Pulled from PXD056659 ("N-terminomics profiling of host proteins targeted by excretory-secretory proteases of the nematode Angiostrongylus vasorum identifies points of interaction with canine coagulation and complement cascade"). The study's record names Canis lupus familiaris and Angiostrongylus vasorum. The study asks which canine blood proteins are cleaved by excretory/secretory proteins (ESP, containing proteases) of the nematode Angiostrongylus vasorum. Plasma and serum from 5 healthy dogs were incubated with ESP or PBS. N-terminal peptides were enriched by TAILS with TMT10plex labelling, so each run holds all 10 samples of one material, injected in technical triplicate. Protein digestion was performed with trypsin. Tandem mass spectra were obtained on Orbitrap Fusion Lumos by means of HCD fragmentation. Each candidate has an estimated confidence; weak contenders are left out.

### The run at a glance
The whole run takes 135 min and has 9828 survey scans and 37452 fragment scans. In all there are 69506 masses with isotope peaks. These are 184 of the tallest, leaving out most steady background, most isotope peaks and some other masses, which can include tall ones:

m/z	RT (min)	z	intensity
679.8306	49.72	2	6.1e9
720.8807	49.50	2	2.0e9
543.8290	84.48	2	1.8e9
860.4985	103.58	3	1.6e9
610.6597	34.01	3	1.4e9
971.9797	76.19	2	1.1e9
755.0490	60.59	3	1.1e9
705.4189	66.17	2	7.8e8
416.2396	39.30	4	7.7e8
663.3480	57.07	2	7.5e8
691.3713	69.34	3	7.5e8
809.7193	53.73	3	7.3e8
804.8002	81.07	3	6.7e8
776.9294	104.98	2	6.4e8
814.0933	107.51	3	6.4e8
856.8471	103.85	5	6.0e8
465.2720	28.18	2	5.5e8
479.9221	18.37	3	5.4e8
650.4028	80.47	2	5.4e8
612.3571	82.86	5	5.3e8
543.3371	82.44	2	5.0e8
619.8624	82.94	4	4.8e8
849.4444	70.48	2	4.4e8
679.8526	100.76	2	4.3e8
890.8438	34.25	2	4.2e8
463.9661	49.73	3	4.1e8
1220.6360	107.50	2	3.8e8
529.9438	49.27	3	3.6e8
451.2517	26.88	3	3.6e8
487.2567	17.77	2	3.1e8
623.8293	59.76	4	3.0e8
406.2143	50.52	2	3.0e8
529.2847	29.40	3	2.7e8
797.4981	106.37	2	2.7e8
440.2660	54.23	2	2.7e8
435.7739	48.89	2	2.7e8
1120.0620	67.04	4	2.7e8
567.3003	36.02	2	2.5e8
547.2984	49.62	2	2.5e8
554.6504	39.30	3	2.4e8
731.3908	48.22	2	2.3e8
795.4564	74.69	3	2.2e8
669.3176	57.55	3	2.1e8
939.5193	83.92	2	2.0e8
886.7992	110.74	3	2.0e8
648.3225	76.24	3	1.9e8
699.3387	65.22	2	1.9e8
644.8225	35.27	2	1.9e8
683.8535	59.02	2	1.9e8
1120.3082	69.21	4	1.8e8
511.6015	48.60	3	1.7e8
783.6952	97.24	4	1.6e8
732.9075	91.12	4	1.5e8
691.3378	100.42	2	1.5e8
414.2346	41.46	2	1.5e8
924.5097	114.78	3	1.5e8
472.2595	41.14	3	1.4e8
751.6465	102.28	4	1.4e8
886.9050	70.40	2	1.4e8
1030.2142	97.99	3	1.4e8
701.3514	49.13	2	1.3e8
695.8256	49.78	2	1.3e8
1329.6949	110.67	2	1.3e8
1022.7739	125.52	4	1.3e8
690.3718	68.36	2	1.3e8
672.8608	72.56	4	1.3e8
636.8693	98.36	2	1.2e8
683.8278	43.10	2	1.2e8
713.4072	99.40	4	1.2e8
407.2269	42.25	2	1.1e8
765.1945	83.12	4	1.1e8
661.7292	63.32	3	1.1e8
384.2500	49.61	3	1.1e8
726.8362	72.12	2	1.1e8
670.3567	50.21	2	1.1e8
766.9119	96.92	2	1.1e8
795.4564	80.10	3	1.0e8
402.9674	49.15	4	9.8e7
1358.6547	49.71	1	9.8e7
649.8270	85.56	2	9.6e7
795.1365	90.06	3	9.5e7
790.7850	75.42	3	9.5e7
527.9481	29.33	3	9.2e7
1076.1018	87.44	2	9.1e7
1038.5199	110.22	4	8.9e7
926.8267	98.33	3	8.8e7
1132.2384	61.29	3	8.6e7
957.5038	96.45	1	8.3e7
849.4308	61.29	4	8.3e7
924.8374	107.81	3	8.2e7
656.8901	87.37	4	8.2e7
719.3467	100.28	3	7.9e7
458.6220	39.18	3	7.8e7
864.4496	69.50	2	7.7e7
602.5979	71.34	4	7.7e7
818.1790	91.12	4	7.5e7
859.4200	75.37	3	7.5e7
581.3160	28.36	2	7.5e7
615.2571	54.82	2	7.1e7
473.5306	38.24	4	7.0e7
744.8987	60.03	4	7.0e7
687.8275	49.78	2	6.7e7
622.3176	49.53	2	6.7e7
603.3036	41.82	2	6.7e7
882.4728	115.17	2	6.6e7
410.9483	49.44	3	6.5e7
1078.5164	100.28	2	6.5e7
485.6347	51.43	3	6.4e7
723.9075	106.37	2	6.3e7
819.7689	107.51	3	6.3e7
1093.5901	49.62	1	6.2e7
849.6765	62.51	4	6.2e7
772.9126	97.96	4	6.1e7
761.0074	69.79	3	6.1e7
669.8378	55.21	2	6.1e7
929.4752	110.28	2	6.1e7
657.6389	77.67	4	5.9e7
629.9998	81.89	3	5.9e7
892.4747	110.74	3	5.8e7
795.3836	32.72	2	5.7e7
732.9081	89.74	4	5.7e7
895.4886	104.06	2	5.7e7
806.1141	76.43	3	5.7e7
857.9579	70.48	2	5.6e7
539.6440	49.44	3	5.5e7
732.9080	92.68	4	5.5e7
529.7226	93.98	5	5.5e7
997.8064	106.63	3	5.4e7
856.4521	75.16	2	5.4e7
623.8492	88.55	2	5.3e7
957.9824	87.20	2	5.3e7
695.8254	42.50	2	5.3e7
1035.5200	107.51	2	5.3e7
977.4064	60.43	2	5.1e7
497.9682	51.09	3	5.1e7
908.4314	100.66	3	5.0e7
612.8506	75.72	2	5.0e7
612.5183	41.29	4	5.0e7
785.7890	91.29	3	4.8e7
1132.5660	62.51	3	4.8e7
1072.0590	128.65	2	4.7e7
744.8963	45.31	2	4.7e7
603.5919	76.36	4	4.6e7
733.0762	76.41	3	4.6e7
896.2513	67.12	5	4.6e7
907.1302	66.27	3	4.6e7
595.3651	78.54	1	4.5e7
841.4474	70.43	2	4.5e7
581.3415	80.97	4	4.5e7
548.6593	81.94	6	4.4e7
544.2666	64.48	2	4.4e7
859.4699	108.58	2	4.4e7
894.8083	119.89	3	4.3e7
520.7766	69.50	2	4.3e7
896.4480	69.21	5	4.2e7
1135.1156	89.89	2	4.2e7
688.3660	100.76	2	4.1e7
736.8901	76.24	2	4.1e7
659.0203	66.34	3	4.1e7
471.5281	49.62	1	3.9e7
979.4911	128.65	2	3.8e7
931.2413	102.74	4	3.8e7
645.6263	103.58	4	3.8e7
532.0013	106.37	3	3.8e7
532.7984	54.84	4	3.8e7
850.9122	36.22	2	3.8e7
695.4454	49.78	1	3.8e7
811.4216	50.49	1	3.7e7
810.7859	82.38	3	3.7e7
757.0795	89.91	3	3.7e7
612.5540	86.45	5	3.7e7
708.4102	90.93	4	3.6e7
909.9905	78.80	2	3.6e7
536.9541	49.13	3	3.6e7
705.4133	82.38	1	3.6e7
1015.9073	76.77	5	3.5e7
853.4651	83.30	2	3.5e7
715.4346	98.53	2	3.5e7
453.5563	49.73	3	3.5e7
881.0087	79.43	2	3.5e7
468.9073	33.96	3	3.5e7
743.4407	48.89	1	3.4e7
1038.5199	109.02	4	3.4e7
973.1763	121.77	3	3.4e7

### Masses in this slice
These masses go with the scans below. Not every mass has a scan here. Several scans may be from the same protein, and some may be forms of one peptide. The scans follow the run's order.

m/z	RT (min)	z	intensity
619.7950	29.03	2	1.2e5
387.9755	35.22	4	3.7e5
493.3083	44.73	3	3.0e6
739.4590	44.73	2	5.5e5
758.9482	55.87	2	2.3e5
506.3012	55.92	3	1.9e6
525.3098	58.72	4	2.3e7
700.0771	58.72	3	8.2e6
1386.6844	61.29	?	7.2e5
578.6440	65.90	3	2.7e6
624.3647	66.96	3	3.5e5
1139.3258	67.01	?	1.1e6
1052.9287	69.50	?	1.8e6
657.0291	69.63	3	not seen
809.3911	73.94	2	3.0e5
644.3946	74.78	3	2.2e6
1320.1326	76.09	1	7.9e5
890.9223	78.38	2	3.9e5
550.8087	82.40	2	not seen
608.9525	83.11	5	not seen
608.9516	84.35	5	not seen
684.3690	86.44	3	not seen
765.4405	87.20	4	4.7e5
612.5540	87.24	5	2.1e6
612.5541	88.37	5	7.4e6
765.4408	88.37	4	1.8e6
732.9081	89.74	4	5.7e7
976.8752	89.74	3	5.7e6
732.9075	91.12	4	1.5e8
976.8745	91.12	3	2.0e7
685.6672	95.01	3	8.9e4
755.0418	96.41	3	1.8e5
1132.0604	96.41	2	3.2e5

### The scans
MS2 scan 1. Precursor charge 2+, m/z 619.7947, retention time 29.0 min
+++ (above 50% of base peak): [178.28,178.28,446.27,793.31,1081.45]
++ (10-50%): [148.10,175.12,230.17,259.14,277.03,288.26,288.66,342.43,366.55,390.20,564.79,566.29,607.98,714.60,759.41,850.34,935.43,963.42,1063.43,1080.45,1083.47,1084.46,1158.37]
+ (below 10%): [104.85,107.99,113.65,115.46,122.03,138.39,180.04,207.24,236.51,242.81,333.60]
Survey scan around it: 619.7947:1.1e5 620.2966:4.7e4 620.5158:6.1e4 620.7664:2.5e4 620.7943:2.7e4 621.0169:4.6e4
Peptide candidates:
  (tmt)-C(cam)C(cam)QDGLTR (98%)
Matched peaks: y1 = 175.12 | y4 = 446.27 | b1 = 390.20 | b4 = 793.31 | b5 = 850.34 | b6 = 963.42 | y2-NH3 = 259.14 | a6 = 935.43 | whole tag = 230.17

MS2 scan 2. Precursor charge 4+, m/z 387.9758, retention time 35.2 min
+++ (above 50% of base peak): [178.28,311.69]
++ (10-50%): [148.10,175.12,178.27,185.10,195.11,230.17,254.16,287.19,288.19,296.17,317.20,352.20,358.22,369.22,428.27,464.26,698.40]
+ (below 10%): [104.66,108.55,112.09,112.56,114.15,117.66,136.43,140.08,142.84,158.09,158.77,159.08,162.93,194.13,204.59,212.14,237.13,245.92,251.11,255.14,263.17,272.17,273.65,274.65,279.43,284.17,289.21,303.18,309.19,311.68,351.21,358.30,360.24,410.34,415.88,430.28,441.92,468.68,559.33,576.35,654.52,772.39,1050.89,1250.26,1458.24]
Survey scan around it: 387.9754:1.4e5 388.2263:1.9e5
Peptide candidates:
  (tmt)-SIERPDPRPPR (99%)
Matched peaks: y1 = 175.12 | y2 = 272.17 | y3 = 369.22 | y4++ = 263.17 | y5++ = 311.69 | b1 = 317.20 | b2 = 430.28 | b3 = 559.33 | b4++ = 358.22 | b6++ = 464.26 | y1-NH3 = 158.09 | y2-H2O = 254.16 | y2-NH3 = 255.14 | y3-H2O = 351.21 | y3-NH3 = 352.20 | y5-NH3++ = 303.18 | b4-NH3 = 698.40 | a1 = 289.21 | imm R-NH3 = 112.09 | whole tag = 230.17

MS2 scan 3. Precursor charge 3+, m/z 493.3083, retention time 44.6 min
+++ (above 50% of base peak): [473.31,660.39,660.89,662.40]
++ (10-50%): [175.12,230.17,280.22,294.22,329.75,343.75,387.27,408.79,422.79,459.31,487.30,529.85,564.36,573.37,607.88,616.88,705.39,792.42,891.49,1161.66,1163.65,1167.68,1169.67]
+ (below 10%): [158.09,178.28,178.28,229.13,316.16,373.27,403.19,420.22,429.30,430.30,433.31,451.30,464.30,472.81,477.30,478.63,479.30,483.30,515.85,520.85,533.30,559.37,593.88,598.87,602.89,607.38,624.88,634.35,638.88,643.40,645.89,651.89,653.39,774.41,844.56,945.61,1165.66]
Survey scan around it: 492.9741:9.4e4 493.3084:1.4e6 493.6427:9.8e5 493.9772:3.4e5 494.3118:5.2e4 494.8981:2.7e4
Peptide candidates:
  (tmt)-K(tmt)VSATLSSAR (99%)
Matched peaks: y1 = 175.12 | y4 = 420.22 | y5 = 533.30 | y6 = 634.35 | y7 = 705.39 | y8 = 792.42 | y9 = 891.49 | b1++ = 294.22 | b2++ = 343.75 | b3++ = 387.27 | b4 = 844.56 | b4++ = 422.79 | b5 = 945.61 | b5++ = 473.31 | b6++ = 529.85 | b7++ = 573.37 | b8++ = 616.88 | y1-NH3 = 158.09 | y2-NH3 = 229.13 | y3-NH3 = 316.16 | y4-NH3 = 403.19 | y8-H2O = 774.41 | b5-H2O++ = 464.30 | b6-H2O++ = 520.85 | b7-H2O++ = 564.36 | b8-H2O++ = 607.88 | b9-H2O++ = 643.40 | p-H2O+++ = 487.30 | whole tag = 230.17

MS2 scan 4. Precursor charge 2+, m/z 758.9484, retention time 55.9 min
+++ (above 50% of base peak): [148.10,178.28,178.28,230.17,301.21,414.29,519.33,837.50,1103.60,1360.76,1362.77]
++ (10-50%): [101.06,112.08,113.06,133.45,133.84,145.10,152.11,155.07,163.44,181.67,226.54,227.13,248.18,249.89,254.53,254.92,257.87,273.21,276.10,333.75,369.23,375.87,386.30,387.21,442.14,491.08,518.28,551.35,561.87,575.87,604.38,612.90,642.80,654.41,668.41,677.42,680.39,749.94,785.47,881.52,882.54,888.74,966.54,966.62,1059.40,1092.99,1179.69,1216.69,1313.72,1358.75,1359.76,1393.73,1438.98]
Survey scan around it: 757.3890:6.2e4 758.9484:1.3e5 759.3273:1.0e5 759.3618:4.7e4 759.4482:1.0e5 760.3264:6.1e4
Peptide candidates:
  (tmt)-AIHEK(tmt)LGQY (99%)
Matched peaks: y5 = 837.50 | y6 = 966.54 | y7 = 1103.60 | y8 = 1216.69 | b1 = 301.21 | b2 = 414.29 | b3 = 551.35 | b4 = 680.39 | b5++ = 519.33 | b6++ = 575.87 | b7++ = 604.38 | b8++ = 668.41 | a1 = 273.21 | a2 = 386.30 | p-H2O++ = 749.94 | whole tag = 230.17

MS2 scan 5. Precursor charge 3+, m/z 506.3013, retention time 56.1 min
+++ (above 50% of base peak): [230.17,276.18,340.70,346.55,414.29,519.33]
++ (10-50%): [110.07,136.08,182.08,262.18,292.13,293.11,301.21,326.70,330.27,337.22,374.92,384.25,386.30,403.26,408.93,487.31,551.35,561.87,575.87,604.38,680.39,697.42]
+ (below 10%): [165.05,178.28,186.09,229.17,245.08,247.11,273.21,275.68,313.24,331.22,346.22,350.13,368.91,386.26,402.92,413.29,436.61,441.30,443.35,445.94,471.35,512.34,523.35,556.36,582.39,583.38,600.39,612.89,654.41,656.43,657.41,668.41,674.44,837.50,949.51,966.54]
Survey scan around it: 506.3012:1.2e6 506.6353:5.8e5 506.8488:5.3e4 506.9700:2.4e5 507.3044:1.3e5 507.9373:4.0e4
The same neutral mass as scan 4, in a different charge state and at about the same time. Shared peaks include scan 4's b3, b4, b5++, b6++, b7++, b8++, y5 and y6.
Peptide candidates:
  (tmt)-AIHEK(tmt)LGQY (99%)
Matched peaks: y1 = 182.08 | y5 = 837.50 | y6 = 966.54 | b1 = 301.21 | b2 = 414.29 | b3 = 551.35 | b3++ = 276.18 | b4 = 680.39 | b4++ = 340.70 | b5++ = 519.33 | b6++ = 575.87 | b7++ = 604.38 | b8++ = 668.41 | y2-H2O = 292.13 | y2-NH3 = 293.11 | y3-NH3 = 350.13 | y6-NH3 = 949.51 | a1 = 273.21 | a2 = 386.30 | a3 = 523.35 | internal GQ = 186.09 | internal K(tmt)L-CO = 443.35 | internal K(tmt)L = 471.35 | internal EK(tmt) = 487.31 | internal EK(tmt)L = 600.39 | internal K(tmt)LGQ = 656.43 | internal EK(tmt)LG = 657.41 | imm H = 110.07 | imm Y = 136.08 | whole tag = 230.17

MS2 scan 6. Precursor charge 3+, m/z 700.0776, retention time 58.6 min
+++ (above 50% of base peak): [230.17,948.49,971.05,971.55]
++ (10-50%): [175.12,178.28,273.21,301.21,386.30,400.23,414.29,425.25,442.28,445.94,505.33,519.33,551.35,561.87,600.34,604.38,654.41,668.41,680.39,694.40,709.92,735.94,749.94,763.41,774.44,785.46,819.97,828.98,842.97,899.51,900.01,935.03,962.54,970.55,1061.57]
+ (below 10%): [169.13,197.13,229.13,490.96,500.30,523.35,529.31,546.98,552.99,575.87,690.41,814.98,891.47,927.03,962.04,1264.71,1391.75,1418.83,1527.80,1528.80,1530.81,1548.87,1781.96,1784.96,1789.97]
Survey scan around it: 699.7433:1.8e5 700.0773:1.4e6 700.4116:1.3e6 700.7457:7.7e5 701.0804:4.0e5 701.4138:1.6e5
Relative to scan 4, the neutral mass is about 581.33 Da heavier. The peaks in common include scan 4's b1, b2, b3, b4, b5++, b6++, b7++ and b8++. Moved by the same mass: that scan's y5 to 1418.83 (y11 here).
Peptide candidates:
  (tmt)-AIHEK(tmt)LGQYASPVAR (99%)
Matched peaks: y1 = 175.12 | y4 = 442.28 | y5 = 529.31 | y6 = 600.34 | y7 = 763.41 | y8 = 891.47 | y9 = 948.49 | y10 = 1061.57 | y11 = 1418.83 | y11++ = 709.92 | y12++ = 774.44 | y13++ = 842.97 | y14++ = 899.51 | b1 = 301.21 | b2 = 414.29 | b3 = 551.35 | b4 = 680.39 | b5++ = 519.33 | b6++ = 575.87 | b7++ = 604.38 | b8++ = 668.41 | b9++ = 749.94 | b10++ = 785.46 | b11++ = 828.98 | b13++ = 927.03 | y2-NH3 = 229.13 | y4-NH3 = 425.25 | b11-H2O++ = 819.97 | a1 = 273.21 | a2 = 386.30 | a3 = 523.35 | p-NH3+++ = 694.40 | internal PV-CO = 169.13 | internal PV = 197.13 | whole tag = 230.17 | y14++ 13C = 900.01

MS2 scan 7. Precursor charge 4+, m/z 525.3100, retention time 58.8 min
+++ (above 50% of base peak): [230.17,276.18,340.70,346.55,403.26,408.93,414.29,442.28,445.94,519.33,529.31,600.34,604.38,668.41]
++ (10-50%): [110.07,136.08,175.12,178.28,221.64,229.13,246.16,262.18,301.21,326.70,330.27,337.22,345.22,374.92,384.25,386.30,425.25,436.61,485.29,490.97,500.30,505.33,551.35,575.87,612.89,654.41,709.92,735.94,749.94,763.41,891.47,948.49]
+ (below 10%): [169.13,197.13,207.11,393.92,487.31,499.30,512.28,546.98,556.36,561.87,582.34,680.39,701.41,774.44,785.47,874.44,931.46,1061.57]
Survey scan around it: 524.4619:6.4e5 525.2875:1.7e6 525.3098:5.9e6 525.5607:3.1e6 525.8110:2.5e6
The same neutral mass as scan 6, in a different charge state and at about the same time. The peaks in common include that scan's y5, y6, y7, y8, y9, y10, y11++ and y12++.
Peptide candidates:
  (tmt)-AIHEK(tmt)LGQYASPVAR (99%)
Matched peaks: y1 = 175.12 | y2 = 246.16 | y3 = 345.22 | y4 = 442.28 | y4++ = 221.64 | y5 = 529.31 | y6 = 600.34 | y7 = 763.41 | y8 = 891.47 | y9 = 948.49 | y10 = 1061.57 | y11++ = 709.92 | y12++ = 774.44 | b1 = 301.21 | b2 = 414.29 | b3 = 551.35 | b3++ = 276.18 | b4 = 680.39 | b4++ = 340.70 | b5++ = 519.33 | b5+++ = 346.55 | b6++ = 575.87 | b6+++ = 384.25 | b7++ = 604.38 | b7+++ = 403.26 | b8++ = 668.41 | b8+++ = 445.94 | b9++ = 749.94 | b9+++ = 500.30 | b10++ = 785.47 | y2-NH3 = 229.13 | y4-NH3 = 425.25 | y5-NH3 = 512.28 | y6-H2O = 582.34 | y8-NH3 = 874.44 | y9-NH3 = 931.46 | y11-NH3++ = 701.41 | a2 = 386.30 | internal PV-CO = 169.13 | internal PV = 197.13 | internal EK(tmt) = 487.31 | imm H = 110.07 | imm Y = 136.08 | whole tag = 230.17

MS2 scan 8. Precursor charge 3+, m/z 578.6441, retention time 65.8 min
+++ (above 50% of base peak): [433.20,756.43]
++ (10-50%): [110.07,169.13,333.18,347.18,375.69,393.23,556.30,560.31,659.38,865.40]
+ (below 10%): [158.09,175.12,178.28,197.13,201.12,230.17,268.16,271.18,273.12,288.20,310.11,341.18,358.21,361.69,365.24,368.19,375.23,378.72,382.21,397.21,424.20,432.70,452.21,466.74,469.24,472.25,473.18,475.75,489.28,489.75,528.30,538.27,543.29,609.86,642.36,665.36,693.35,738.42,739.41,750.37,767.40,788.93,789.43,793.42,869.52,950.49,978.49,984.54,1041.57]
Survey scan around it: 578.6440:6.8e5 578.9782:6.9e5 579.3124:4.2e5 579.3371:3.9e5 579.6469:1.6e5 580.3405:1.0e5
Peptide candidates:
  (tmt)-YYHGDIPVANSLR (99%)
Matched peaks: y1 = 175.12 | y2 = 288.20 | y3 = 375.23 | y4 = 489.28 | y5 = 560.31 | y6 = 659.38 | y7 = 756.43 | y7++ = 378.72 | y8 = 869.52 | y9 = 984.54 | y10 = 1041.57 | b1 = 393.23 | b2 = 556.30 | b3 = 693.35 | b3++ = 347.18 | b4 = 750.37 | b4++ = 375.69 | b5 = 865.40 | b5++ = 433.20 | b6 = 978.49 | b6++ = 489.75 | b7++ = 538.27 | y1-NH3 = 158.09 | y2-NH3 = 271.18 | y3-NH3 = 358.21 | y4-NH3 = 472.25 | y5-NH3 = 543.29 | y6-NH3 = 642.36 | y7-H2O = 738.42 | y7-NH3 = 739.41 | b5-H2O++ = 424.20 | a1 = 365.24 | a2 = 528.30 | a3 = 665.36 | a6 = 950.49 | internal PV-CO = 169.13 | internal PV = 197.13 | internal SL = 201.12 | internal PVA = 268.16 | internal ANS = 273.12 | internal HGD = 310.11 | internal PVAN = 382.21 | internal PVANS = 469.24 | internal YHGD = 473.18 | imm H = 110.07 | whole tag = 230.17

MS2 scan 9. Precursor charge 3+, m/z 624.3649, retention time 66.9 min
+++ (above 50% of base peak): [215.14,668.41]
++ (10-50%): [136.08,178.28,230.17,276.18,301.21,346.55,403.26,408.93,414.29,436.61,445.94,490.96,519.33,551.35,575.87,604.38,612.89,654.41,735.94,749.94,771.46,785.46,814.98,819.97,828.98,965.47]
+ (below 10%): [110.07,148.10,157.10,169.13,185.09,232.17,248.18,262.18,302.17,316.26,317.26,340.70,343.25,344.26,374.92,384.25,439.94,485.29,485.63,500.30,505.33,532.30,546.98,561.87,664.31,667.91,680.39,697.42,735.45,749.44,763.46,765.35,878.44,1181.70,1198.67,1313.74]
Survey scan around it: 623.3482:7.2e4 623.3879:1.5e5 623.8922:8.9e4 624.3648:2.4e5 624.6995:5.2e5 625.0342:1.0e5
Relative to scan 7, this peptide measures about 227.14 Da lighter. Recurring here: that scan's b4, b4++, b5++, b6++, b7++, b8++, b9++ and b10++. Moved by the same mass: that scan's y4 to 215.14 (y2 here), y5 to 302.17 (y3 here).
Peptide candidates:
  (tmt)-AIHEK(tmt)LGQYASPV (99%)
Matched peaks: y2 = 215.14 | y3 = 302.17 | b1 = 301.21 | b2 = 414.29 | b3 = 551.35 | b3++ = 276.18 | b4 = 680.39 | b4++ = 340.70 | b5++ = 519.33 | b6++ = 575.87 | b7++ = 604.38 | b8++ = 668.41 | b9++ = 749.94 | b10++ = 785.46 | b11++ = 828.98 | b11-H2O++ = 819.97 | internal SP-CO = 157.10 | internal SP = 185.09 | imm H = 110.07 | imm Y = 136.08 | whole tag = 230.17

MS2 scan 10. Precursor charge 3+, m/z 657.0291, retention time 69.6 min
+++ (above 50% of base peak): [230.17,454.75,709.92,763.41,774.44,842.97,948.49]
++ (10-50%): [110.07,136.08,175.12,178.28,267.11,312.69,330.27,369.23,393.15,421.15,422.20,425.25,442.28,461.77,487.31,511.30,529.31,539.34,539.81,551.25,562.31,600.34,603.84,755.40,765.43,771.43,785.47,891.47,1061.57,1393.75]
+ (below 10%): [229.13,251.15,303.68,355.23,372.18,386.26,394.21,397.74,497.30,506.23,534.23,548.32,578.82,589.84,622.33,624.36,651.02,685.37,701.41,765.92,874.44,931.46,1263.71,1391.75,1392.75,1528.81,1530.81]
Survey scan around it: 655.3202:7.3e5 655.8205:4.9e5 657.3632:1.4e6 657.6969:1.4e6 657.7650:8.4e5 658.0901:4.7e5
Compared with scan 7, the neutral mass is about 129.15 Da lighter. The peaks in common include that scan's y1, y4, y5, y6, y7, y8, y9 and y10. Moved by the same mass, divided by the ion's charge: that scan's b5++ to 454.75, b6++ to 511.30, b7++ to 539.81, b8++ to 603.84, b9++ to 685.37.
Peptide candidates:
  (tmt)-AIHEK(succ)LGQYASPVAR (90%)
Matched peaks: y1 = 175.12 | y4 = 442.28 | y5 = 529.31 | y6 = 600.34 | y7 = 763.41 | y8 = 891.47 | y9 = 948.49 | y10 = 1061.57 | b5++ = 454.75 | b6++ = 511.30 | b7++ = 539.81 | b8++ = 603.84 | b9++ = 685.37 | y2-NH3 = 229.13 | y4-NH3 = 425.25 | y8-NH3 = 874.44 | y9-NH3 = 931.46 | b11-H2O++ = 755.40 | p-H2O+++ = 651.02 | internal IH = 251.15 | internal HE = 267.11 | imm H = 110.07 | imm Y = 136.08 | whole tag = 230.17

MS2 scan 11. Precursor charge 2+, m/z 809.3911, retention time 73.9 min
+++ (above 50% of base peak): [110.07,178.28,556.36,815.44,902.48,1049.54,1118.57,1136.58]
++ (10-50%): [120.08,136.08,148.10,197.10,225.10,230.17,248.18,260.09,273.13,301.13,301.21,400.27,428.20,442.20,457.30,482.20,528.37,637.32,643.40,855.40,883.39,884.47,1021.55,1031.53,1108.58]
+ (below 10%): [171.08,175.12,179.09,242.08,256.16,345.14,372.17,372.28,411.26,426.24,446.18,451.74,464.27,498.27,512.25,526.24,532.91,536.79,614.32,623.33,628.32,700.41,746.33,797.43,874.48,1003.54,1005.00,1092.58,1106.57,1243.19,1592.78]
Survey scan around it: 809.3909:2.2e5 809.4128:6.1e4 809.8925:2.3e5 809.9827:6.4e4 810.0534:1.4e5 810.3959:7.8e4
Peptide candidates:
  (tmt)-AVGVSGDSFSHYY (99%)
Matched peaks: y2 = 345.14 | y3 = 482.20 | b1 = 301.21 | b2 = 400.27 | b3 = 457.30 | b4 = 556.36 | b5 = 643.40 | b6 = 700.41 | b7 = 815.44 | b8 = 902.48 | b9 = 1049.54 | b10 = 1136.58 | b11++ = 637.32 | b7-H2O = 797.43 | b8-H2O = 884.47 | b9-H2O = 1031.53 | b10-H2O = 1118.57 | b11-H2O++ = 628.32 | a2 = 372.28 | a4 = 528.37 | a8 = 874.48 | a9 = 1021.55 | a10 = 1108.58 | internal SH-CO = 197.10 | internal SH = 225.10 | internal SGD-H2O = 242.08 | internal VGV = 256.16 | internal SGD = 260.09 | internal HY-CO = 273.13 | internal HY = 301.13 | internal FSH = 372.17 | imm H = 110.07 | imm F = 120.08 | imm Y = 136.08 | whole tag = 230.17

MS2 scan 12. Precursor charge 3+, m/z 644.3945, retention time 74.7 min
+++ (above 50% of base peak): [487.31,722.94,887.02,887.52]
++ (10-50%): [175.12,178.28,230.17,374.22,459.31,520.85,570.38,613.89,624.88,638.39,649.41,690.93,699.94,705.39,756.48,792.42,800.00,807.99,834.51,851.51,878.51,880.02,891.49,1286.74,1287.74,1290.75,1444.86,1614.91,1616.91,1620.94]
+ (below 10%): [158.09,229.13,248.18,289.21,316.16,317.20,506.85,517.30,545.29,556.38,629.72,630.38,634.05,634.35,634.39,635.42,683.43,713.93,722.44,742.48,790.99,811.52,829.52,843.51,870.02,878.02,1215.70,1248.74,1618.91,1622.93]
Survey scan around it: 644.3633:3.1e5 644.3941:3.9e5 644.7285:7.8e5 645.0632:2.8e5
Against scan 3, the neutral mass is about 453.26 Da heavier. Recurring here: that scan's y1, y6, y7, y8 and y9. Moved by the same mass, divided by the ion's charge: scan 3's b1++ to 520.85 (b6++ here), b2++ to 570.38 (b7++ here), b3++ to 613.89 (b8++ here), b4++ to 649.41 (b9++ here), b5++ to 699.94 (b10++ here).
Peptide candidates:
  (tmt)-SGIPVK(tmt)VSATLSSAR (99%)
Matched peaks: y1 = 175.12 | y6 = 634.35 | y7 = 705.39 | y8 = 792.42 | y9 = 891.49 | y10 = 1248.74 | y10++ = 624.88 | y12 = 1444.86 | y12++ = 722.94 | y14++ = 807.99 | b1 = 317.20 | b2 = 374.22 | b3 = 487.31 | b5 = 683.43 | b6++ = 520.85 | b7++ = 570.38 | b8++ = 613.89 | b9++ = 649.41 | b10++ = 699.94 | b11++ = 756.48 | b12++ = 800.00 | b13++ = 843.51 | y1-NH3 = 158.09 | y2-NH3 = 229.13 | y3-NH3 = 316.16 | y12-H2O++ = 713.93 | b10-H2O++ = 690.93 | b12-H2O++ = 790.99 | b13-H2O++ = 834.51 | b14-H2O++ = 870.02 | a1 = 289.21 | a3 = 459.31 | p-H2O+++ = 638.39 | internal PVK(tmt)VSA = 811.52 | whole tag = 230.17

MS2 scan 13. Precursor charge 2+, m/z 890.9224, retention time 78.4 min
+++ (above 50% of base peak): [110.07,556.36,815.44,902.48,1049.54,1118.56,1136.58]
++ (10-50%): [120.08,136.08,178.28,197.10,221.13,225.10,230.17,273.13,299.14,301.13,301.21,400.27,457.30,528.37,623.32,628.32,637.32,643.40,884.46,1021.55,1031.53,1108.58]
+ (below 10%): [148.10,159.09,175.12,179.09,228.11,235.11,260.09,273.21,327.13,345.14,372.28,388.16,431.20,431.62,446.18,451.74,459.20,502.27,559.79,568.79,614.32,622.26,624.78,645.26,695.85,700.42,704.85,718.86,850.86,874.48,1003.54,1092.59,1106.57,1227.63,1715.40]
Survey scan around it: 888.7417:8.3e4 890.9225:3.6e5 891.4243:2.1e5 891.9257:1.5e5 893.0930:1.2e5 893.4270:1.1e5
Against scan 11, this peptide measures about 163.06 Da heavier. Shared peaks include scan 11's b5, b6, b7, b8, b9, b10, b11++ and y2. Shifted by that mass: that scan's y3 to 645.26 (y4 here).
Peptide candidates:
  (tmt)-AVGVSGDSFSHYYY (99%)
Matched peaks: y2 = 345.14 | y4 = 645.26 | b1 = 301.21 | b2 = 400.27 | b3 = 457.30 | b4 = 556.36 | b5 = 643.40 | b6 = 700.42 | b7 = 815.44 | b8 = 902.48 | b9 = 1049.54 | b10 = 1136.58 | b11++ = 637.32 | b12++ = 718.86 | y2-H2O = 327.13 | b8-H2O = 884.46 | b9-H2O = 1031.53 | b10-H2O = 1118.56 | b11-H2O++ = 628.32 | a1 = 273.21 | a2 = 372.28 | a4 = 528.37 | a8 = 874.48 | a9 = 1021.55 | a10 = 1108.58 | internal SH-CO = 197.10 | internal SH = 225.10 | internal SF = 235.11 | internal SGD = 260.09 | internal HY-CO = 273.13 | internal HY = 301.13 | internal SHY = 388.16 | internal SFSH = 459.20 | imm H = 110.07 | imm F = 120.08 | imm Y = 136.08 | whole tag = 230.17

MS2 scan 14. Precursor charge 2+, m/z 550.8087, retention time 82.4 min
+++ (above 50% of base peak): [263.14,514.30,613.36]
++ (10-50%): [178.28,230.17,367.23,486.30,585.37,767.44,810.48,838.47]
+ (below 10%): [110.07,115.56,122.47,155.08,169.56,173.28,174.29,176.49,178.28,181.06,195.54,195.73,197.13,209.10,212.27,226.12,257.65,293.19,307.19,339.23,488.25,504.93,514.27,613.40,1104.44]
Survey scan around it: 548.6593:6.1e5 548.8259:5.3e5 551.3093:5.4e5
Peptide candidates:
  (tmt)-HFVPGAPF (95%)
Matched peaks: y2 = 263.14 | y5 = 488.25 | b1 = 367.23 | b2 = 514.30 | b3 = 613.36 | b5 = 767.44 | b6 = 838.47 | a1 = 339.23 | a2 = 486.30 | a3 = 585.37 | a6 = 810.48 | internal PG = 155.08 | internal VP = 197.13 | internal PGA = 226.12 | imm H = 110.07 | whole tag = 230.17

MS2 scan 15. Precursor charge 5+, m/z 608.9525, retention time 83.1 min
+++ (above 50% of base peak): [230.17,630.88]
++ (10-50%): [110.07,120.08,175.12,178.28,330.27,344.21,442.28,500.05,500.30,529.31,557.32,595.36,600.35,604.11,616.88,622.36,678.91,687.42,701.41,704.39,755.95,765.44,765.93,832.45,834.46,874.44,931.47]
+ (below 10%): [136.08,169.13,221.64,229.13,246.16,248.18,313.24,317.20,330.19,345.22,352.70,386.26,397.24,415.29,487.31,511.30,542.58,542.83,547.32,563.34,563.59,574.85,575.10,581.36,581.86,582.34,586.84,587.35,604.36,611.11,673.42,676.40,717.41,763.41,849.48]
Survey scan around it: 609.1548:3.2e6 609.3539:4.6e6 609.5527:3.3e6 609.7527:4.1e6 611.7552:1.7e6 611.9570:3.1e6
Against scan 6, the neutral mass is about 942.52 Da heavier. Shared peaks include scan 6's y1, y4, y5, y6 and y7.
Peptide candidates:
  (tmt)-NVNFQK(tmt)AIHEK(tmt)LGQ(-nh3)YASPVAR (75%)
Matched peaks: y1 = 175.12 | y2 = 246.16 | y3 = 345.22 | y4 = 442.28 | y4++ = 221.64 | y5 = 529.31 | y6 = 600.35 | y7 = 763.41 | y8 = 874.44 | y9 = 931.47 | y11++ = 701.41 | y12++ = 765.93 | y13++ = 834.46 | b1 = 344.21 | b3 = 557.32 | b4 = 704.39 | b5 = 832.45 | b6++ = 595.36 | b7++ = 630.88 | b8++ = 687.42 | b9++ = 755.95 | b10+++ = 547.32 | y2-NH3 = 229.13 | y5-H2O = 511.30 | y6-H2O = 582.34 | b6-NH3++ = 586.84 | b7-NH3++ = 622.36 | b8-NH3++ = 678.91 | a2 = 415.29 | a4 = 676.40 | internal EK(tmt) = 487.31 | imm H = 110.07 | imm F = 120.08 | imm Y = 136.08 | whole tag = 230.17 | b6-NH3++ 13C = 587.35

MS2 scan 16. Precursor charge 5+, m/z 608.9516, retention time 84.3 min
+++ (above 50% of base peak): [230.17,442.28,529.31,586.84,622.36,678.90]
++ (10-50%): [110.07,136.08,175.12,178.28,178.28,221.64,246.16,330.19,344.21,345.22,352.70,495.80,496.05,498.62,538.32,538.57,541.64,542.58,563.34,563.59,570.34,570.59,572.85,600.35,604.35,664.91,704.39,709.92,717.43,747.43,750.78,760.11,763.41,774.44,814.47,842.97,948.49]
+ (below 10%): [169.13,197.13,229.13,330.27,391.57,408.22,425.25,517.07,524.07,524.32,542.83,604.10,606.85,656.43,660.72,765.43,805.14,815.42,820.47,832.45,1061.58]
Relative to scan 6, the neutral mass is about 942.51 Da heavier. Recurring here: that scan's y4, y5, y6, y7, y9, y11++, y12++ and y13++.
Peptide candidates:
  (tmt)-NVNFQ(-nh3)K(tmt)AIHEK(tmt)LGQYASPVAR (75%)
Matched peaks: y1 = 175.12 | y2 = 246.16 | y3 = 345.22 | y4 = 442.28 | y4++ = 221.64 | y5 = 529.31 | y6 = 600.35 | y7 = 763.41 | y9 = 948.49 | y11++ = 709.92 | y12++ = 774.44 | y13++ = 842.97 | b1 = 344.21 | b4 = 704.39 | b5 = 815.42 | b6++ = 586.84 | b7++ = 622.36 | b8++ = 678.90 | b9++ = 747.43 | b9+++ = 498.62 | b10+++ = 541.64 | b11+++ = 660.72 | b13+++ = 717.43 | b14+++ = 760.11 | b15+++ = 814.47 | y2-NH3 = 229.13 | y4-NH3 = 425.25 | y12-H2O++ = 765.43 | internal PV-CO = 169.13 | internal PV = 197.13 | internal K(tmt)LGQ = 656.43 | imm H = 110.07 | imm Y = 136.08 | whole tag = 230.17

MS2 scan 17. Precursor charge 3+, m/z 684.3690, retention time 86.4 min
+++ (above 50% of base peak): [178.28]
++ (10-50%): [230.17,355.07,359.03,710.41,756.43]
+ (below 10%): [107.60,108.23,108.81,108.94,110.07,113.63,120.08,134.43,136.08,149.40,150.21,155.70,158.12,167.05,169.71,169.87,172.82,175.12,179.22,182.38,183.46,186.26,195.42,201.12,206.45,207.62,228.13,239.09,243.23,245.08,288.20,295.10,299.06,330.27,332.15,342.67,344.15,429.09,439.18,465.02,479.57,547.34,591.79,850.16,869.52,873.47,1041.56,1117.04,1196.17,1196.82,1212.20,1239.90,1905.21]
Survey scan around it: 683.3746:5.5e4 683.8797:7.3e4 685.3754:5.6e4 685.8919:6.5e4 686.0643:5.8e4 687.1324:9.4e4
Relative to scan 8, this peptide measures about 317.17 Da heavier. Shared peaks include scan 8's y1, y2, y7, y8 and y10. Moved by the same mass, divided by the ion's charge: scan 8's b1 to 710.41 (b4 here), b2 to 873.47 (b5 here), b5++ to 591.79 (b8++ here).
Peptide candidates:
  (tmt)-VAFYYHGDIPVANSLR (99%)
Matched peaks: y1 = 175.12 | y2 = 288.20 | y7 = 756.43 | y8 = 869.52 | y10 = 1041.56 | b3 = 547.34 | b4 = 710.41 | b5 = 873.47 | b8++ = 591.79 | imm H = 110.07 | imm F = 120.08 | imm Y = 136.08 | whole tag = 230.17

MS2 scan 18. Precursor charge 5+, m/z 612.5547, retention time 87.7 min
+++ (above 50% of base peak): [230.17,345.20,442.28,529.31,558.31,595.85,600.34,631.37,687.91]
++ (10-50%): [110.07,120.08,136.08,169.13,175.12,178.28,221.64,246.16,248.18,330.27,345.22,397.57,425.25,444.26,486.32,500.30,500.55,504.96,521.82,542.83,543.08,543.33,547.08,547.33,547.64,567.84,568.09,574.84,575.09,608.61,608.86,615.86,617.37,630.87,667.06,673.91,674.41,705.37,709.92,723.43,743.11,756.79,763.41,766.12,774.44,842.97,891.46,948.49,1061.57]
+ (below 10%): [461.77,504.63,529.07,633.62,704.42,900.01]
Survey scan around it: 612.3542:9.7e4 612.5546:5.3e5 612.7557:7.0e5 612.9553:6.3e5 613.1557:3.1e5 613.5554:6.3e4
Relative to scan 6, the neutral mass is about 960.53 Da heavier. Shared peaks include scan 6's y6, y7, y8, y9, y10, y11++, y12++ and y13++.
Peptide candidates:
  (tmt)-N(deam)VNFQK(tmt)AIHEK(tmt)LGQYASPVAR (99%)
Matched peaks: y1 = 175.12 | y2 = 246.16 | y3 = 345.22 | y4 = 442.28 | y4++ = 221.64 | y5 = 529.31 | y6 = 600.34 | y7 = 763.41 | y8 = 891.46 | y9 = 948.49 | y10 = 1061.57 | y11++ = 709.92 | y12++ = 774.44 | y13++ = 842.97 | b1 = 345.20 | b2 = 444.26 | b3 = 558.31 | b4 = 705.37 | b6++ = 595.85 | b7++ = 631.37 | b8++ = 687.91 | b9+++ = 504.63 | b10+++ = 547.64 | b12+++ = 704.42 | b13+++ = 723.43 | b14+++ = 766.12 | y4-NH3 = 425.25 | internal QK(tmt) = 486.32 | imm H = 110.07 | imm F = 120.08 | imm Y = 136.08 | whole tag = 230.17 | b9+++ 13C = 504.96

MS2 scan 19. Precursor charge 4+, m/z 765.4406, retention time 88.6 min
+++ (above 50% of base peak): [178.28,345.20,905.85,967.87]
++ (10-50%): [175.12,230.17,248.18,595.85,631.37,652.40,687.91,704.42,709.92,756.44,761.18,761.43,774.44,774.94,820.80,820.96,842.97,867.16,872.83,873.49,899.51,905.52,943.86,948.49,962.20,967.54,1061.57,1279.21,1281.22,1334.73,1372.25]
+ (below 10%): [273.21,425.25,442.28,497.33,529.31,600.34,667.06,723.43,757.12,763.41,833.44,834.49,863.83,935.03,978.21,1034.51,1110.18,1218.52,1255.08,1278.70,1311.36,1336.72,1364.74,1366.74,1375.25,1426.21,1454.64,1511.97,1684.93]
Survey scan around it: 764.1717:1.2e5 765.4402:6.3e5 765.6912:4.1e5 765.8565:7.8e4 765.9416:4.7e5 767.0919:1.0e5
Same neutral mass as scan 18, in a different charge state. Shared peaks include scan 18's y5, y6, y7, y9, y10, y11++, y12++ and y13++.
Peptide candidates:
  (tmt)-N(deam)VNFQK(tmt)AIHEK(tmt)LGQYASPVAR (98%)
Matched peaks: y1 = 175.12 | y4 = 442.28 | y5 = 529.31 | y6 = 600.34 | y7 = 763.41 | y9 = 948.49 | y10 = 1061.57 | y11++ = 709.92 | y12++ = 774.44 | y13 = 1684.93 | y13++ = 842.97 | y14++ = 899.51 | y15++ = 935.03 | y18+++ = 834.49 | b1 = 345.20 | b5 = 833.44 | b6++ = 595.85 | b7++ = 631.37 | b8++ = 687.91 | b9++ = 756.44 | b10++ = 820.96 | b12+++ = 704.42 | b13+++ = 723.43 | b18+++ = 905.52 | y4-NH3 = 425.25 | p-NH3++++ = 761.18 | whole tag = 230.17 | p-NH3++++ 13C = 761.43 | y12++ 13C = 774.94

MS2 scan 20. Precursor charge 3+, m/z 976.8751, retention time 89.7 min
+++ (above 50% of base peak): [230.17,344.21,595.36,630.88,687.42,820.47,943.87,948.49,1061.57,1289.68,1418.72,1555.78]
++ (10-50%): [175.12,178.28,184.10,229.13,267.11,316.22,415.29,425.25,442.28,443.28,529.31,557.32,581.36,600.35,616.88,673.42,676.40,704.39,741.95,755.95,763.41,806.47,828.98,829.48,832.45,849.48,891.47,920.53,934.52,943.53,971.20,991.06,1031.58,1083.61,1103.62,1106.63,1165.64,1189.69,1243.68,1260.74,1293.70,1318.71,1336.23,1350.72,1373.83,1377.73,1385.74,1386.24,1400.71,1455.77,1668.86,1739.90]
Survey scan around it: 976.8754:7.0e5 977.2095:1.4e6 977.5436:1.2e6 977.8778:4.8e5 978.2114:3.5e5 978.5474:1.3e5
Compared with scan 10, this peptide measures about 959.54 Da heavier. The peaks in common include that scan's y1, y4, y5, y6, y7, y8, y9 and y10. Shifted by that mass, divided by the ion's charge: scan 10's b5++ to 934.52 (b11++ here), b6++ to 991.06 (b12++ here), b8++ to 1083.61 (b14++ here).
Peptide candidates:
  (tmt)-NVNFQK(tmt)AIHEK(succ)LGQYASPVAR (90%)
Matched peaks: y1 = 175.12 | y4 = 442.28 | y5 = 529.31 | y6 = 600.35 | y7 = 763.41 | y8 = 891.47 | y9 = 948.49 | y10 = 1061.57 | y11 = 1289.68 | y12 = 1418.72 | y13 = 1555.78 | y14 = 1668.86 | y15 = 1739.90 | y19++ = 1243.68 | b1 = 344.21 | b2 = 443.28 | b3 = 557.32 | b4 = 704.39 | b5 = 832.45 | b6++ = 595.36 | b7 = 1260.74 | b7++ = 630.88 | b8 = 1373.83 | b8++ = 687.42 | b9++ = 755.95 | b10++ = 820.47 | b11++ = 934.52 | b12++ = 991.06 | b14++ = 1083.61 | y2-NH3 = 229.13 | y4-NH3 = 425.25 | y12-H2O = 1400.71 | a1 = 316.22 | a2 = 415.29 | a4 = 676.40 | p-NH3+++ = 971.20 | internal HE = 267.11 | whole tag = 230.17

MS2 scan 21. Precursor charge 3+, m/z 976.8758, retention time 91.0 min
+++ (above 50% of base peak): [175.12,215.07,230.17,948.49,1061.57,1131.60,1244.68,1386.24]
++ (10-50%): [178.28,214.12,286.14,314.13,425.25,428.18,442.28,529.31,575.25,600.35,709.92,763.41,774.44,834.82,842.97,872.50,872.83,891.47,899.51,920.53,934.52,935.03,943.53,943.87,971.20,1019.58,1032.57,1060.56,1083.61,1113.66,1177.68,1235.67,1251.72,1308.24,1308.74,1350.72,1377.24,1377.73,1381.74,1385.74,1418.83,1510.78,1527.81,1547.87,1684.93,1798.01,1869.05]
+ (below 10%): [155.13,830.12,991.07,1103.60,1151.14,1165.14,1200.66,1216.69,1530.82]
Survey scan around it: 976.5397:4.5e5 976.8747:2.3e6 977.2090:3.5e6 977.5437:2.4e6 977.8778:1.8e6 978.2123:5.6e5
Same precursor as scan 20. A modification may sit on another residue here, which would move the fragments between the two sites. The peaks in common include scan 20's y1, y4, y5, y6, y7, y8, y9 and y10.
Peptide candidates:
  (tmt)-NVNFQK(succ)AIHEK(tmt)LGQYASPVAR (90%)
Matched peaks: y1 = 175.12 | y4 = 442.28 | y5 = 529.31 | y6 = 600.35 | y7 = 763.41 | y8 = 891.47 | y9 = 948.49 | y10 = 1061.57 | y11 = 1418.83 | y11++ = 709.92 | y12 = 1547.87 | y12++ = 774.44 | y13 = 1684.93 | y13++ = 842.97 | y14 = 1798.01 | y14++ = 899.51 | y15 = 1869.05 | y15++ = 935.03 | b6 = 1060.56 | b7 = 1131.60 | b8 = 1244.68 | b9 = 1381.74 | b10 = 1510.78 | b11++ = 934.52 | b12++ = 991.07 | b13++ = 1019.58 | b14++ = 1083.61 | b15++ = 1165.14 | b16++ = 1200.66 | y4-NH3 = 425.25 | b17-NH3++ = 1235.67 | a6 = 1032.57 | a7 = 1103.60 | a8 = 1216.69 | p-NH3+++ = 971.20 | internal VN = 214.12 | whole tag = 230.17

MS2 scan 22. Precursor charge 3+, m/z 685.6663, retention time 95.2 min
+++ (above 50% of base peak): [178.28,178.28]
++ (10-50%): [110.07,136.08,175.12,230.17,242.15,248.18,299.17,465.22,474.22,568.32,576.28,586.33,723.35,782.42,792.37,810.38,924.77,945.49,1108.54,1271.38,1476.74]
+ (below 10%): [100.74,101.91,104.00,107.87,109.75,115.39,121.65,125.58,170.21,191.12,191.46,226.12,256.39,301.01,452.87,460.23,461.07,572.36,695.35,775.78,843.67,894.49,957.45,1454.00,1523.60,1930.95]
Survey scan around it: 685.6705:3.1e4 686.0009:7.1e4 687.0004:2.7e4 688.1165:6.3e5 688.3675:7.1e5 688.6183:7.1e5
Peptide candidates:
  (tmt)-SGDSFSHYYYMILSR (99%)
Matched peaks: y1 = 175.12 | y6 = 782.42 | y7 = 945.49 | y8 = 1108.54 | b4 = 576.28 | b5 = 723.35 | b6 = 810.38 | b7++ = 474.22 | b6-H2O = 792.37 | b7-H2O++ = 465.22 | a5 = 695.35 | imm H = 110.07 | imm Y = 136.08 | whole tag = 230.17

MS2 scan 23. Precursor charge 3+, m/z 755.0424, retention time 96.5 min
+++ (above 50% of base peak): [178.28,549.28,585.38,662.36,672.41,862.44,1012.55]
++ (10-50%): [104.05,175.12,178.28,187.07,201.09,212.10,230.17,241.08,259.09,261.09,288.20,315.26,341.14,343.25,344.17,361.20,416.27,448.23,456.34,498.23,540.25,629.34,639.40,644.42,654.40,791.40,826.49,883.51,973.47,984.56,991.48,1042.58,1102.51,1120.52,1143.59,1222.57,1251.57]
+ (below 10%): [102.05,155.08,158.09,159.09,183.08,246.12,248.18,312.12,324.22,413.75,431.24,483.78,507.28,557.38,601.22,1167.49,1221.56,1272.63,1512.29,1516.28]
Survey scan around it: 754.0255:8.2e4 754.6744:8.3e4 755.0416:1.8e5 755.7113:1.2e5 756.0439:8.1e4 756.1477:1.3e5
Peptide candidates:
  (tmt)-IIESPGGEMEEAELTSWR (99%)
Matched peaks: y1 = 175.12 | y2 = 361.20 | y3 = 448.23 | y4 = 549.28 | y5 = 662.36 | y6 = 791.40 | y7 = 862.44 | y8 = 991.48 | y9 = 1120.52 | y10 = 1251.57 | b1 = 343.25 | b2 = 456.34 | b3 = 585.38 | b4 = 672.41 | b6 = 826.49 | b7 = 883.51 | b8 = 1012.55 | b9 = 1143.59 | b10 = 1272.63 | y1-NH3 = 158.09 | y2-NH3 = 344.17 | y8-H2O = 973.47 | y9-H2O = 1102.51 | b4-H2O = 654.40 | a1 = 315.26 | a3 = 557.38 | a4 = 644.42 | a8 = 984.56 | internal PG = 155.08 | internal EA-H2O = 183.08 | internal GE = 187.07 | internal EA = 201.09 | internal PGG = 212.10 | internal EE-H2O = 241.08 | internal EE = 259.09 | internal EM = 261.09 | internal PGGE = 341.14 | internal PGGEME = 601.22 | imm E = 102.05 | imm M = 104.05 | imm W = 159.09 | whole tag = 230.17

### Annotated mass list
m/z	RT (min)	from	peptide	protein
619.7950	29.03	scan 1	(tmt)-C(cam)C(cam)QDGLTR	C4a anaphylatoxin (A0A8P0PB17)
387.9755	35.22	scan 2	(tmt)-SIERPDPRPPR	C4a anaphylatoxin (A0A8P0PB17)
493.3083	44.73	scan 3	(tmt)-K(tmt)VSATLSSAR	C4a anaphylatoxin (A0A8P0PB17)
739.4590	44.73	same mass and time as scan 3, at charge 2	(tmt)-K(tmt)VSATLSSAR	C4a anaphylatoxin (A0A8P0PB17)
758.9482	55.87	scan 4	(tmt)-AIHEK(tmt)LGQY	C4a anaphylatoxin (A0A8P0PB17)
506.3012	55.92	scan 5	(tmt)-AIHEK(tmt)LGQY	C4a anaphylatoxin (A0A8P0PB17)
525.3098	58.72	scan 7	(tmt)-AIHEK(tmt)LGQYASPVAR	C4a anaphylatoxin (A0A8P0PB17)
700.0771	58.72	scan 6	(tmt)-AIHEK(tmt)LGQYASPVAR	C4a anaphylatoxin (A0A8P0PB17)
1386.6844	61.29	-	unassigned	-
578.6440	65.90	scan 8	(tmt)-YYHGDIPVANSLR	C4a anaphylatoxin (A0A8P0PB17)
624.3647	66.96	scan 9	(tmt)-AIHEK(tmt)LGQYASPV	C4a anaphylatoxin (A0A8P0PB17)
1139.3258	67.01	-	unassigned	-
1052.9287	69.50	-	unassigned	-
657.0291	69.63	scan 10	(tmt)-AIHEK(succ)LGQYASPVAR	C4a anaphylatoxin (A0A8P0PB17)
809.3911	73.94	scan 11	(tmt)-AVGVSGDSFSHYY	C4a anaphylatoxin (A0A8P0PB17)
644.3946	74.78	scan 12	(tmt)-SGIPVK(tmt)VSATLSSAR	C4a anaphylatoxin (A0A8P0PB17)
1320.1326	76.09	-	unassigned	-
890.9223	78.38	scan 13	(tmt)-AVGVSGDSFSHYYY	C4a anaphylatoxin (A0A8P0PB17)
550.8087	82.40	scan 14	(tmt)-HFVPGAPF	C4a anaphylatoxin (A0A8P0PB17)
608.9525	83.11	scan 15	(tmt)-NVNFQK(tmt)AIHEK(tmt)LGQ(-nh3)YASPVAR (uncertain)	C4a anaphylatoxin (A0A8P0PB17), if the peptide is right
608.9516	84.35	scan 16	(tmt)-NVNFQ(-nh3)K(tmt)AIHEK(tmt)LGQYASPVAR (uncertain)	C4a anaphylatoxin (A0A8P0PB17), if the peptide is right
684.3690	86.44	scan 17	(tmt)-VAFYYHGDIPVANSLR	C4a anaphylatoxin (A0A8P0PB17)
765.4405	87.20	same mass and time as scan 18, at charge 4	(tmt)-N(deam)VNFQK(tmt)AIHEK(tmt)LGQYASPVAR	C4a anaphylatoxin (A0A8P0PB17)
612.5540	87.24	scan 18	(tmt)-N(deam)VNFQK(tmt)AIHEK(tmt)LGQYASPVAR	C4a anaphylatoxin (A0A8P0PB17)
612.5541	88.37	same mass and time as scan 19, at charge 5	(tmt)-N(deam)VNFQK(tmt)AIHEK(tmt)LGQYASPVAR	C4a anaphylatoxin (A0A8P0PB17)
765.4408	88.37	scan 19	(tmt)-N(deam)VNFQK(tmt)AIHEK(tmt)LGQYASPVAR	C4a anaphylatoxin (A0A8P0PB17)
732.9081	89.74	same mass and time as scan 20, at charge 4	(tmt)-NVNFQK(tmt)AIHEK(succ)LGQYASPVAR	C4a anaphylatoxin (A0A8P0PB17)
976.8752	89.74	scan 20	(tmt)-NVNFQK(tmt)AIHEK(succ)LGQYASPVAR	C4a anaphylatoxin (A0A8P0PB17)
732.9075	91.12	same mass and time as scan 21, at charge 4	(tmt)-NVNFQK(succ)AIHEK(tmt)LGQYASPVAR	C4a anaphylatoxin (A0A8P0PB17)
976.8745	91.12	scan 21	(tmt)-NVNFQK(succ)AIHEK(tmt)LGQYASPVAR	C4a anaphylatoxin (A0A8P0PB17)
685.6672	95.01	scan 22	(tmt)-SGDSFSHYYYMILSR	C4a anaphylatoxin (A0A8P0PB17)
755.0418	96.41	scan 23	(tmt)-IIESPGGEMEEAELTSWR	C4a anaphylatoxin (A0A8P0PB17)
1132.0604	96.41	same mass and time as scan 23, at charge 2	(tmt)-IIESPGGEMEEAELTSWR	C4a anaphylatoxin (A0A8P0PB17)

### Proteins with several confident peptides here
- Scans 1, 2, 3, 4, 5, 6, 7, 8, 9, 10, 11, 12, 13, 14, 17, 18, 19, 20, 21, 22 and 23: 15 peptides of C4a anaphylatoxin (LOC481722, A0A8P0PB17, Canis lupus). These scans cover residues 496-513, 529-536, 551-565, 626-636, 647-665, 697-712, 834-854 and 856-863 of its 1898 residues. Scans 15 and 16 may belong here too.